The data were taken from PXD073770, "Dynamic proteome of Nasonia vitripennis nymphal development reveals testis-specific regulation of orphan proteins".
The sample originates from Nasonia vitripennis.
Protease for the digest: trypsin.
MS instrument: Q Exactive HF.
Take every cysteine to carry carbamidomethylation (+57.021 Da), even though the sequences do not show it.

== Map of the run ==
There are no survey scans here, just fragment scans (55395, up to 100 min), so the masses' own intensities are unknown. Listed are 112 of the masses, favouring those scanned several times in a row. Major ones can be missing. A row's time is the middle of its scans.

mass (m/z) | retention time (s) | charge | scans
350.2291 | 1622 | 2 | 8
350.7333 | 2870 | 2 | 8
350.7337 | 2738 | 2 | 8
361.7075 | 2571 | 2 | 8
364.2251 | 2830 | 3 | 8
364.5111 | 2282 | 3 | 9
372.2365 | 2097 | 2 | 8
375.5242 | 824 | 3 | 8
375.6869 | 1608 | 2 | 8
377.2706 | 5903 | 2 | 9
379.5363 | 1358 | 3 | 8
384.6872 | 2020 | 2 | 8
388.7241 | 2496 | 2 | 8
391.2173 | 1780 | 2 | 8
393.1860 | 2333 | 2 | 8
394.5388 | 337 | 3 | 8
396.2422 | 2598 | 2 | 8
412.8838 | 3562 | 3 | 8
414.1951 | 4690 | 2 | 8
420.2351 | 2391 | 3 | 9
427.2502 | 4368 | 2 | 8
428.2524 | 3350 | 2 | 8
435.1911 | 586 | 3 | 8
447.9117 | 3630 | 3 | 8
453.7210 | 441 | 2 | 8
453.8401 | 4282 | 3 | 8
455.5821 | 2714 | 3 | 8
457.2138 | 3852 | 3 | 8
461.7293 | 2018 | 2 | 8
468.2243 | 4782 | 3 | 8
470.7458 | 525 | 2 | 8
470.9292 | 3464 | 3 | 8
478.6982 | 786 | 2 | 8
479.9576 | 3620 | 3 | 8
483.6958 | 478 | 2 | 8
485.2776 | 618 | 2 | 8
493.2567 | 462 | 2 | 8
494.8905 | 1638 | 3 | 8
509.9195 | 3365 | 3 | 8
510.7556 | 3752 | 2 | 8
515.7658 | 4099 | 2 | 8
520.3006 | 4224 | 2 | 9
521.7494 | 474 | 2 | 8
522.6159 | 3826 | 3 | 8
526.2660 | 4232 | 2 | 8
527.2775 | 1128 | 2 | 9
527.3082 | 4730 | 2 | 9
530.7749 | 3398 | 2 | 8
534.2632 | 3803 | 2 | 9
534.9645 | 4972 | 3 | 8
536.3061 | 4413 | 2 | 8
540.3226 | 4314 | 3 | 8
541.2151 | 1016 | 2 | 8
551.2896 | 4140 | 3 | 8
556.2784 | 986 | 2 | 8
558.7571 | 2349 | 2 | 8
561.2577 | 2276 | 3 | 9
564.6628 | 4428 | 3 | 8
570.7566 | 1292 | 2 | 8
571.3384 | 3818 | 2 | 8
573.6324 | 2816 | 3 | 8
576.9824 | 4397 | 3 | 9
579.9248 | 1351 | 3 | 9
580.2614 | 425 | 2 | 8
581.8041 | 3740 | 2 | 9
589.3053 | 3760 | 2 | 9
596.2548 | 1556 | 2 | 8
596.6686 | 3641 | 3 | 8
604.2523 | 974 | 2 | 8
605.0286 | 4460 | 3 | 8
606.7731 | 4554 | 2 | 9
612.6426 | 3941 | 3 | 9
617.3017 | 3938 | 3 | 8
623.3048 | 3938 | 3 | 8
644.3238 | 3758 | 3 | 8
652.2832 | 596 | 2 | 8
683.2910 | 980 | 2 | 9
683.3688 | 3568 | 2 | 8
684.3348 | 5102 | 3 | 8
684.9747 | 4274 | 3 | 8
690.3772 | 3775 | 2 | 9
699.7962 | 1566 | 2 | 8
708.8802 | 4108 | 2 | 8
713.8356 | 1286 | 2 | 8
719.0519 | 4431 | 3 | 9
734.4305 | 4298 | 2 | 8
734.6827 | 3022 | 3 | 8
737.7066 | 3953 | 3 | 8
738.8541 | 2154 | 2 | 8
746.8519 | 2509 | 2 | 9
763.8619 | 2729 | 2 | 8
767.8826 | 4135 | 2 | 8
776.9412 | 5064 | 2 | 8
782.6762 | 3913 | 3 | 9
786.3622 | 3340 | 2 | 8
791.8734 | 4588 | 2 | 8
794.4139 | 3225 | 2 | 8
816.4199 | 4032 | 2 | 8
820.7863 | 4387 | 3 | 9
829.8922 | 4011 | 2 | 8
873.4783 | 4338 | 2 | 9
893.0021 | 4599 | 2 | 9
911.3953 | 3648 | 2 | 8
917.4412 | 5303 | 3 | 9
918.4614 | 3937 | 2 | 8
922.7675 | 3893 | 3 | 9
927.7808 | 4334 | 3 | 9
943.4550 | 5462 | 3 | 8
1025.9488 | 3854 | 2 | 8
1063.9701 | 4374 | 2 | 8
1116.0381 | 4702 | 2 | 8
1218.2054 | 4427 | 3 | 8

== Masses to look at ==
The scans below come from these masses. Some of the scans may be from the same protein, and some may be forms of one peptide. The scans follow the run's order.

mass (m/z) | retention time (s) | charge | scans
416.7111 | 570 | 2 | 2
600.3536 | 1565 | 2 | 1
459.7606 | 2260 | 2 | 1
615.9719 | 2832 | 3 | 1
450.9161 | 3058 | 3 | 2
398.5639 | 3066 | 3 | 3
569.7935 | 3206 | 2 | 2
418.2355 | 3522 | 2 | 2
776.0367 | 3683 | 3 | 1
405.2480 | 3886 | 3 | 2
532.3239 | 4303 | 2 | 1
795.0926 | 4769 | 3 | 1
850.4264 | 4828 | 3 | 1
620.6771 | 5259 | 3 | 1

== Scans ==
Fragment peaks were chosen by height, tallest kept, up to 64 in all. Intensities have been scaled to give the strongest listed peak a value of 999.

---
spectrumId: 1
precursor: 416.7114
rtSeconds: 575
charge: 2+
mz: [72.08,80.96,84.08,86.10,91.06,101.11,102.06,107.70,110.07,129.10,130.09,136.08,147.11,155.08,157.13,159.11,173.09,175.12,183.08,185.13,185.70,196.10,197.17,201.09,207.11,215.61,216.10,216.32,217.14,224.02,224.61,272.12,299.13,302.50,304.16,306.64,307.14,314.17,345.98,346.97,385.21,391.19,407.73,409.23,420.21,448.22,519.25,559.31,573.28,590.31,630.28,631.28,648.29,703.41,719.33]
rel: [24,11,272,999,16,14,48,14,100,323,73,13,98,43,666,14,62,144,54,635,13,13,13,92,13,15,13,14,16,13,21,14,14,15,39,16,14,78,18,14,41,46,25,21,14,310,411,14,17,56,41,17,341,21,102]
Possible peptides:
  LAEAGSER: 0.99
Interpreted peaks:
y1	175.12
y2	304.16
y3	391.19
y4	448.22
y4++	224.61
y5	519.25
y6	648.29
y7	719.33
b2	185.13
b3	314.17
b4	385.21
y4-H2O++	215.61
y4-NH3++	216.10
y6-H2O	630.28
y6-NH3	631.28
a2	157.13
int(AE-CO)	173.09
int(AE-H2O)	183.08
int(AE)	201.09
int(AEA)	272.12
immonium L/I	86.10
immonium E	102.06

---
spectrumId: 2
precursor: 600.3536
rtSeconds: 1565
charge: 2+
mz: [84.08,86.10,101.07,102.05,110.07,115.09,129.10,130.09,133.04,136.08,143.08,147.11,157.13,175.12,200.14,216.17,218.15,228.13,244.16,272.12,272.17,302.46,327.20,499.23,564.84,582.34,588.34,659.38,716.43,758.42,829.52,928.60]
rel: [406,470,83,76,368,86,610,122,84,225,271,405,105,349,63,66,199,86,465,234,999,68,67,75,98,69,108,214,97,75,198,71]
Possible peptides:
  AAEVIKQELAK: 0.99
Interpreted peaks:
y1	147.11
y2	218.15
y5	588.34
y6	716.43
y7	829.52
y8	928.60
y10++	564.84
b2	143.08
b3	272.12
y1-H2O	129.10
y1-NH3	130.09
y2-H2O	200.14
a2	115.09
immonium K-NH3	84.08
immonium L/I	86.10
immonium Q	101.07
immonium E	102.05

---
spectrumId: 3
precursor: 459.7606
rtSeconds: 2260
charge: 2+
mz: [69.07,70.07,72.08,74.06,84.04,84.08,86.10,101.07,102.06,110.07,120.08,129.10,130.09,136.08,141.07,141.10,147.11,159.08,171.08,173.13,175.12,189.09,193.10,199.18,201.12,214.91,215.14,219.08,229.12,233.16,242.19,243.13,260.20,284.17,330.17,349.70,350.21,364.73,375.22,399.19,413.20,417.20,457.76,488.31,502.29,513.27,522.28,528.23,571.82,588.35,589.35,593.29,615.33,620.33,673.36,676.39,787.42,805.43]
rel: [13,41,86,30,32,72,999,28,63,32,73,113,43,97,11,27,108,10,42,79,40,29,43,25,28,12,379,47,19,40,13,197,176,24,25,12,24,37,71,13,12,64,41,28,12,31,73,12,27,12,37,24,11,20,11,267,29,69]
Possible peptides:
  IESTIDLK: 0.99
Interpreted peaks:
y1	147.11
y2	260.20
y3	375.22
y4	488.31
y5	589.35
y6	676.39
y7	805.43
b2	243.13
b3	330.17
y1-H2O	129.10
y1-NH3	130.09
y2-H2O	242.19
y7-H2O	787.42
b4-H2O	413.20
a2	215.14
int(ST-H2O)	171.08
int(ST)	189.09
int(ID-CO)	201.12
int(ID)	229.12
int(STID)	417.20
immonium T	74.06
immonium E-H2O	84.04
immonium K-NH3	84.08
immonium L/I	86.10
immonium E	102.06

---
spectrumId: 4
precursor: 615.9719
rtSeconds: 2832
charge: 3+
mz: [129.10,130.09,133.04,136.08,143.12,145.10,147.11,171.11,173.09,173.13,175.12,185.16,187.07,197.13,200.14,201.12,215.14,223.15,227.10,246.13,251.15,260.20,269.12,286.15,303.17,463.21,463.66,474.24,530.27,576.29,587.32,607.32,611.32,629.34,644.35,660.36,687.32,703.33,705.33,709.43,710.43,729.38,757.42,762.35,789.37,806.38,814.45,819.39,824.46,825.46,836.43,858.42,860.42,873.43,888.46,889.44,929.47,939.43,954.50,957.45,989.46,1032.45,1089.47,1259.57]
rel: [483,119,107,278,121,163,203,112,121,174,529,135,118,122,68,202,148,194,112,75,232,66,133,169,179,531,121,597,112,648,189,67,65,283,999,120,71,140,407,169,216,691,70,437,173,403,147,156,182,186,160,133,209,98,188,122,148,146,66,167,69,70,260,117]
Possible peptides:
  ERPFVCQDGLGIGNQR: 0.99
Interpreted peaks:
y1	175.12
y2	303.17
y4	474.24
y5	587.32
y6	644.35
y7	757.42
y8	814.45
y9	929.47
b2	286.15
b4	530.27
b5	629.34
b6	789.37
b8	1032.45
b9	1089.47
b11	1259.57
b2-NH3	269.12
b5-H2O	611.32
immonium C(cam)	133.04

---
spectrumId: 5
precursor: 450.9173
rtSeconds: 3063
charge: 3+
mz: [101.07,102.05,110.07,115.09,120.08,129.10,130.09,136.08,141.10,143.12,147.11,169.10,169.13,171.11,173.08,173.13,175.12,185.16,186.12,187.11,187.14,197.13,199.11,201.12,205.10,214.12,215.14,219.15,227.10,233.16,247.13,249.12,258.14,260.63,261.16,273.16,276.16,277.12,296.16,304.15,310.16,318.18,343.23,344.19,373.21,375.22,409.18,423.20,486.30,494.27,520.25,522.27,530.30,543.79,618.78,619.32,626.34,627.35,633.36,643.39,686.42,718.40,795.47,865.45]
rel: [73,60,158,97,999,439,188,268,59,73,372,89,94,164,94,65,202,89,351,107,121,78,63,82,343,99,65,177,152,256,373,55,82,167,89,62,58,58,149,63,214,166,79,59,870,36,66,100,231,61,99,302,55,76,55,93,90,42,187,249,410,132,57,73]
Possible peptides:
  IGHDVPVFIPEK: 0.99
Interpreted peaks:
y1	147.11
y2	276.16
y3	373.21
y3++	187.11
y4	486.30
y5	633.36
b2	171.11
b4	423.20
b5	522.27
b6	619.32
b6++	310.16
b7	718.40
b8	865.45
y1-H2O	129.10
y1-NH3	130.09
y2-H2O	258.14
a2	143.12
a5	494.27
int(VP-CO)	169.13
int(VP)	197.13
int(PE-CO)	199.11
int(PE)	227.10
int(FI-CO)	233.16
int(FI)	261.16
int(PVF)	344.19
int(GHDV)	409.18
immonium E	102.05
immonium H	110.07
immonium F	120.08

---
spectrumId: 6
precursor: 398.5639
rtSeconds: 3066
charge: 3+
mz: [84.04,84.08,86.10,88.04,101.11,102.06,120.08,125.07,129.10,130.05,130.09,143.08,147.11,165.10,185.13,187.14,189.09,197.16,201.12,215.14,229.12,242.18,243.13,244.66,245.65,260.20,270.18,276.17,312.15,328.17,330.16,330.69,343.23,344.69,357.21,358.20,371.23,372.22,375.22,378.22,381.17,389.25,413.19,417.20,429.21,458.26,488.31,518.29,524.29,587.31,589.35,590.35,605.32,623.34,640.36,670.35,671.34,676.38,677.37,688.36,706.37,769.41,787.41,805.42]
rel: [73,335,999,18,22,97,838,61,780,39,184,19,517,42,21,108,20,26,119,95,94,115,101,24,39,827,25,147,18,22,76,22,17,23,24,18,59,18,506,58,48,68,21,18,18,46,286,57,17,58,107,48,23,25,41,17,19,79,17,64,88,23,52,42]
Against scan 3, this peptide measures about 275.16 Da heavier. Recurring here: scan 3's y1, y2, y3, y4, y5, y6 and y7. Shifted by that mass: scan 3's b2 to 518.29 (b4 here), b3 to 605.32 (b5 here).
Possible peptides:
  FKIESTIDLK: 0.99
Interpreted peaks:
y1	147.11
y2	260.20
y3	375.22
y4	488.31
y4++	244.66
y5	589.35
y6	676.38
y7	805.42
b2	276.17
b3	389.25
b4	518.29
b5	605.32
b6	706.37
b9++	524.29
y1-H2O	129.10
y1-NH3	130.09
y2-H2O	242.18
y3-H2O	357.21
y3-NH3	358.20
y7-H2O	787.41
b3-NH3	372.22
b5-H2O	587.31
b6-H2O	688.36
b6-H2O++	344.69
int(TI-CO)	187.14
int(ST)	189.09
int(ID-CO)	201.12
int(TI)	215.14
int(ID)	229.12
int(IE)	243.13
int(IES-H2O)	312.15
int(IES)	330.16
int(KIE)	371.23
int(STID)	417.20
immonium E-H2O	84.04
immonium K-NH3	84.08
immonium L/I	86.10
immonium D	88.04
immonium K	101.11
immonium E	102.06
immonium F	120.08

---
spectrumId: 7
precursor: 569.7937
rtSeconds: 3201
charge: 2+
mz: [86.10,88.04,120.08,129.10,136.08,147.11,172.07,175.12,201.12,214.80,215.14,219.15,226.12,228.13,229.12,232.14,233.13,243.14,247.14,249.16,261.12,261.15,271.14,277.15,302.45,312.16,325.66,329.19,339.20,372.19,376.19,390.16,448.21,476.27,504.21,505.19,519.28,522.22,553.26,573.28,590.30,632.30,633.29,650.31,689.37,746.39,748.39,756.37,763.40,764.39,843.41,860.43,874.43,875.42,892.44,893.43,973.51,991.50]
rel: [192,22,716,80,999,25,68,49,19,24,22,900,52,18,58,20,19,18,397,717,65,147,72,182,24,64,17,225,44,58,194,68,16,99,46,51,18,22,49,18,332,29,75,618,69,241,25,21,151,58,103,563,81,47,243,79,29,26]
Possible peptides:
  FVELPYENK: 0.99
Interpreted peaks:
y1	147.11
y2	261.15
y4	553.26
y5	650.31
y5++	325.66
y6	763.40
y7	892.44
y8	991.50
b2	247.14
b3	376.19
y1-H2O	129.10
y3-H2O	372.19
y5-H2O	632.30
y5-NH3	633.29
y7-H2O	874.43
y7-NH3	875.42
a2	219.15
int(VE-CO)	201.12
int(VE)	229.12
int(PY-CO)	233.13
int(PY)	261.12
int(PYE)	390.16
int(PYEN)	504.21
immonium L/I	86.10
immonium F	120.08
immonium Y	136.08
Another precursor seems to contribute: YLNGVNFPGR (2+), giving y1 175.12, y2 232.14, b2 277.15, y3 329.19, b4 448.21, y5 590.30, y6 689.37, y7 746.39, y8 860.43

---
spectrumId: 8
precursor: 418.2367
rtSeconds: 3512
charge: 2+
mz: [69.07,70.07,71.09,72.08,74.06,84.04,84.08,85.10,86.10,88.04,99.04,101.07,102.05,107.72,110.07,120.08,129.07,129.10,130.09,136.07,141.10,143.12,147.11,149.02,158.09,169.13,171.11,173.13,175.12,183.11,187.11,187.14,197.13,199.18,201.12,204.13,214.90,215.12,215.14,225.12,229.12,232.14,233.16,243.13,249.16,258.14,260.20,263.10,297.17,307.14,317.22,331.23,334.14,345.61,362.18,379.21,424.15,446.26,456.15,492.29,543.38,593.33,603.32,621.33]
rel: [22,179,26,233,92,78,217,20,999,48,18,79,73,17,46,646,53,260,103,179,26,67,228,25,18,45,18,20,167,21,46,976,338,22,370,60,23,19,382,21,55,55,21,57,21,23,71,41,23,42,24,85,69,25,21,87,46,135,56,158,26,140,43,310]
Possible peptides:
  TLELFGR: 0.99
Interpreted peaks:
y1	175.12
y2	232.14
y3	379.21
y4	492.29
y5	621.33
b2	215.14
y1-NH3	158.09
y3-NH3	362.18
y5-H2O	603.32
b2-H2O	197.13
a1	74.06
a2	187.14
int(LE-H2O)	225.12
int(LE)	243.13
immonium E-H2O	84.04
immonium L/I	86.10
immonium E	102.05
immonium F	120.08

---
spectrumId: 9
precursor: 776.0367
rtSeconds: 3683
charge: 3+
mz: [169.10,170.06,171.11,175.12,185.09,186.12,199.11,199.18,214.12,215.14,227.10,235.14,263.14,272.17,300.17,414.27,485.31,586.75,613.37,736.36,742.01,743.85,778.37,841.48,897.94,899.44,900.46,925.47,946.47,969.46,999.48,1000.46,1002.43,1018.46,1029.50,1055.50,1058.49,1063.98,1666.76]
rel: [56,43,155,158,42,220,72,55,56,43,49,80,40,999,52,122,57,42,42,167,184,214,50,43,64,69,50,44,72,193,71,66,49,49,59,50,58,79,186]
Possible peptides: no peptide assigned

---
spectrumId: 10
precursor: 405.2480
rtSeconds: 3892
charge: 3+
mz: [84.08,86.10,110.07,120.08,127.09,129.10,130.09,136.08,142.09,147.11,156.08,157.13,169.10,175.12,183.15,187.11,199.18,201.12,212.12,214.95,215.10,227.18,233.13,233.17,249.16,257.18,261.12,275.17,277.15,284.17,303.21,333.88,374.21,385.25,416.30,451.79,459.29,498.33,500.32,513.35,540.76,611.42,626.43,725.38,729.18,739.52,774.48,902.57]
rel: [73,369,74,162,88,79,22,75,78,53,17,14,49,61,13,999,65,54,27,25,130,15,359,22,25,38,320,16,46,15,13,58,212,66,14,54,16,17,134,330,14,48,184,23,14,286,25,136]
Possible peptides:
  DVPYLLPLRK: 0.99
Interpreted peaks:
y1	147.11
y2	303.21
y3	416.30
y4	513.35
y4++	257.18
y5	626.43
y6	739.52
y7	902.57
y7++	451.79
y8++	500.32
y8+++	333.88
b2	215.10
y1-H2O	129.10
y1-NH3	130.09
a2	187.11
int(LL-CO)	199.18
int(LL)	227.18
int(PY-CO)	233.13
int(YL-CO)	249.16
int(PY)	261.12
int(YL)	277.15
int(PYL)	374.21
immonium K-NH3	84.08
immonium L/I	86.10
immonium Y	136.08

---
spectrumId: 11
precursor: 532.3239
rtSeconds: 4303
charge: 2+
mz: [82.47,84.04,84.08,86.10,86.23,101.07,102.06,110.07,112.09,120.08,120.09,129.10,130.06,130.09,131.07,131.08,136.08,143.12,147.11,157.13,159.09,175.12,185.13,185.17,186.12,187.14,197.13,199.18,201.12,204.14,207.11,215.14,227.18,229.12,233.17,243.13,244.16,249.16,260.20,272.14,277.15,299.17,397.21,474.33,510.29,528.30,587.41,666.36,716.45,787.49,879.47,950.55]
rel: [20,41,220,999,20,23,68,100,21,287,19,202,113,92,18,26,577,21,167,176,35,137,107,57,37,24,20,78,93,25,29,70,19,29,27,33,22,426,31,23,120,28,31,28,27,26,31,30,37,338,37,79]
Possible peptides:
  LYAELTLLK: 0.99
Interpreted peaks:
y1	147.11
y2	260.20
y4	474.33
y5	587.41
y6	716.45
y7	787.49
y8	950.55
b2	277.15
y1-H2O	129.10
y1-NH3	130.09
a2	249.16
int(LT-CO)	187.14
int(LT-H2O)	197.13
int(LL-CO)	199.18
int(LT)	215.14
int(LL)	227.18
int(EL)	243.13
immonium E-H2O	84.04
immonium K-NH3	84.08
immonium L/I	86.10
immonium E	102.06
immonium Y	136.08

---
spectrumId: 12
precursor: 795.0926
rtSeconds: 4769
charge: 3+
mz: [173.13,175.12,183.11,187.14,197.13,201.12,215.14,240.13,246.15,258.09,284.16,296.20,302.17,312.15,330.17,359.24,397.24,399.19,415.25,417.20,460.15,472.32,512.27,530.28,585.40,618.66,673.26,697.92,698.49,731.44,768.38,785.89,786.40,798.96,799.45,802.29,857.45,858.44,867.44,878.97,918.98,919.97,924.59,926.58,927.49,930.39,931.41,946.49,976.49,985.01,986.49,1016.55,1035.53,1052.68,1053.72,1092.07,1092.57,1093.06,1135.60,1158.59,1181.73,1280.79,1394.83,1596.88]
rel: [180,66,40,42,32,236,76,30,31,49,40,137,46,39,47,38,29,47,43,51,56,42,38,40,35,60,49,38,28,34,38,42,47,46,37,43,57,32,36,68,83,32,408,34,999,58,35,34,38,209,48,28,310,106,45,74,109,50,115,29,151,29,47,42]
Possible peptides:
  ISITDPCSDNVEKPELLLLAR: 0.99
Interpreted peaks:
y1	175.12
y2	246.15
y3	359.24
y4	472.32
y5	585.40
y6	698.49
y8	924.59
y9	1052.68
y10	1181.73
y11	1280.79
y12	1394.83
y12++	697.92
y14	1596.88
y14++	798.96
y15++	878.97
y16++	927.49
y17++	985.01
y18++	1035.53
y19++	1092.07
y20++	1135.60
b2	201.12
b4	415.25
b5	530.28
y16-NH3++	918.98
y17-NH3++	976.49
b2-H2O	183.11
b3-H2O	296.20
b4-H2O	397.24
b5-H2O	512.27
a2	173.13
int(IT-CO)	187.14
int(IT-H2O)	197.13
int(IT)	215.14
int(PC)	258.09
int(SIT-H2O)	284.16
int(SIT)	302.17
int(ITD-H2O)	312.15
int(ITD)	330.17
int(SITD)	417.20
int(DPCS)	460.15
int(PCSDNV)	673.26
y19++ M+1	1092.57

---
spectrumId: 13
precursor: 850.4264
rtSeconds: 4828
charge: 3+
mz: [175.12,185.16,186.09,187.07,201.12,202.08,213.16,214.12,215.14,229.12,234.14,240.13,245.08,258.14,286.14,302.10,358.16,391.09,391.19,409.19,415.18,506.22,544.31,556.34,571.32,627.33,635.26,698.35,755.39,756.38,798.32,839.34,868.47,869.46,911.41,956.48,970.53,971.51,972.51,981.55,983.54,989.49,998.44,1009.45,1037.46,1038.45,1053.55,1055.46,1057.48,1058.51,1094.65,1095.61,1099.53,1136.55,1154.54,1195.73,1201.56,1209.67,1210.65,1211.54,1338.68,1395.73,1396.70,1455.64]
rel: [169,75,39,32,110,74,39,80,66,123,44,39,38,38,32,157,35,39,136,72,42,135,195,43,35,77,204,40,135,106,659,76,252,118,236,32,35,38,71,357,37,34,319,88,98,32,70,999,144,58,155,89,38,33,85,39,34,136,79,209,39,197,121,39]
Possible peptides:
  VNYIHQLILDEGVGSLYEDSER: 0.99
Interpreted peaks:
y1	175.12
y3	391.19
y4	506.22
y5	635.26
y6	798.32
y7	911.41
y8	998.44
y9	1055.46
y10	1154.54
y11	1211.54
y13	1455.64
b2	214.12
b5	627.33
b6	755.39
b7	868.47
b8	981.55
b9	1094.65
b10	1209.67
b11	1338.68
b12	1395.73
b12++	698.35
y9-H2O	1037.46
y9-NH3	1038.45
int(EG)	187.07
int(SL)	201.12
int(LD)	229.12
int(GSL-H2O)	240.13
int(DE)	245.08
int(GSL)	258.14
int(EGV)	286.14
int(DEG)	302.10
int(LDE)	358.16
int(LDEG)	415.18

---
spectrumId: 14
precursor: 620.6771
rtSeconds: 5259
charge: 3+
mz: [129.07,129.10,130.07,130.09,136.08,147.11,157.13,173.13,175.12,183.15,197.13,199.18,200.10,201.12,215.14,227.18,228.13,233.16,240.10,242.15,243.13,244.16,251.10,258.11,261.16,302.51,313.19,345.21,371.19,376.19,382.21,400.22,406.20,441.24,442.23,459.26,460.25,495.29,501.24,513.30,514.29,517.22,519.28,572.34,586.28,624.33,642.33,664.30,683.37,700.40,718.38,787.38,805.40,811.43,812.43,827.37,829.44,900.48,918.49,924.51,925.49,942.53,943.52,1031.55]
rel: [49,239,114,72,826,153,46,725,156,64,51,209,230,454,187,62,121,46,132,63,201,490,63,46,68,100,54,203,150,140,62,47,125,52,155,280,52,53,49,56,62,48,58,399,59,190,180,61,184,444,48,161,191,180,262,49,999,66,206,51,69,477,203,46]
Possible peptides:
  SLAQLEYLIEQINTPK: 0.99
Interpreted peaks:
y1	147.11
y2	244.16
y3	345.21
y4	459.26
y5	572.34
y6	700.40
y7	829.44
y8	942.53
b2	201.12
b4	400.22
b5	513.30
b6	642.33
b7	805.40
b8	918.49
y1-H2O	129.10
y1-NH3	130.09
y4-H2O	441.24
y4-NH3	442.23
y6-NH3	683.37
y7-H2O	811.43
y7-NH3	812.43
y8-H2O	924.51
y8-NH3	925.49
b4-H2O	382.21
b5-H2O	495.29
b6-H2O	624.33
b7-H2O	787.38
b8-H2O	900.48
a2	173.13
int(LI-CO)	199.18
int(AQ)	200.10
int(LE-CO)	215.14
int(LI)	227.18
int(IN)	228.13
int(EQ-H2O)	240.10
int(QL)	242.15
int(LE)	243.13
int(EQ)	258.11
int(LAQ)	313.19
int(QLE)	371.19
int(LEY)	406.20
immonium Y	136.08

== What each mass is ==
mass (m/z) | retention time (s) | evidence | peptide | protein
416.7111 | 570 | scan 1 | LAEAGSER | Serpin domain-containing protein (A0A7M7R2F4)
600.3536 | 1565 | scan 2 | AAEVIKQELAK | Tetratricopeptide repeat protein 27 (A0A7M7G7G3)
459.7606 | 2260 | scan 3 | IESTIDLK | Serpin domain-containing protein (A0A7M7R2F4)
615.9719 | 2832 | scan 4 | ERPFVCQDGLGIGNQR | C-type lectin domain-containing protein (A0A7M7TAE1)
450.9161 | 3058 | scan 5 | IGHDVPVFIPEK | C-type lectin domain-containing protein (A0A7M7TAE1)
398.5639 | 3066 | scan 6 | FKIESTIDLK | Serpin domain-containing protein (A0A7M7R2F4)
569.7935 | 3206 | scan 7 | FVELPYENK | Serpin domain-containing protein (A0A7M7R2F4)
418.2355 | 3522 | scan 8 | TLELFGR | Tetratricopeptide repeat protein 27 (A0A7M7G7G3)
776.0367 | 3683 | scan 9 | unlabelled | -
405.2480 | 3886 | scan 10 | DVPYLLPLRK | Tetratricopeptide repeat protein 27 (A0A7M7G7G3)
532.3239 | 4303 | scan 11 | LYAELTLLK | Tetratricopeptide repeat protein 27 (A0A7M7G7G3)
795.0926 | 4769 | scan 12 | ISITDPCSDNVEKPELLLLAR | Tetratricopeptide repeat protein 27 (A0A7M7G7G3)
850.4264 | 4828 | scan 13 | VNYIHQLILDEGVGSLYEDSER | Tetratricopeptide repeat protein 27 (A0A7M7G7G3)
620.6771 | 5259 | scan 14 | SLAQLEYLIEQINTPK | Tetratricopeptide repeat protein 27 (A0A7M7G7G3)

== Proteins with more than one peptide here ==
- Scans 1, 3, 6 and 7: 4 peptides of Serpin domain-containing protein (A0A7M7R2F4). These scans cover residues 241-249, 279-286 and 295-304 of its 405 residues.
- Scans 2, 8, 10, 11, 12, 13 and 14: 7 peptides of Tetratricopeptide repeat protein 27 (100122529, A0A7M7G7G3). These scans cover residues 90-99, 105-125, 147-168, 354-369, 433-443, 642-648 and 662-670 of its 782 residues.
- Scans 4 and 5: 2 peptides of C-type lectin domain-containing protein (A0A7M7TAE1). These scans cover residues 194-205 and 386-401 of its 611 residues.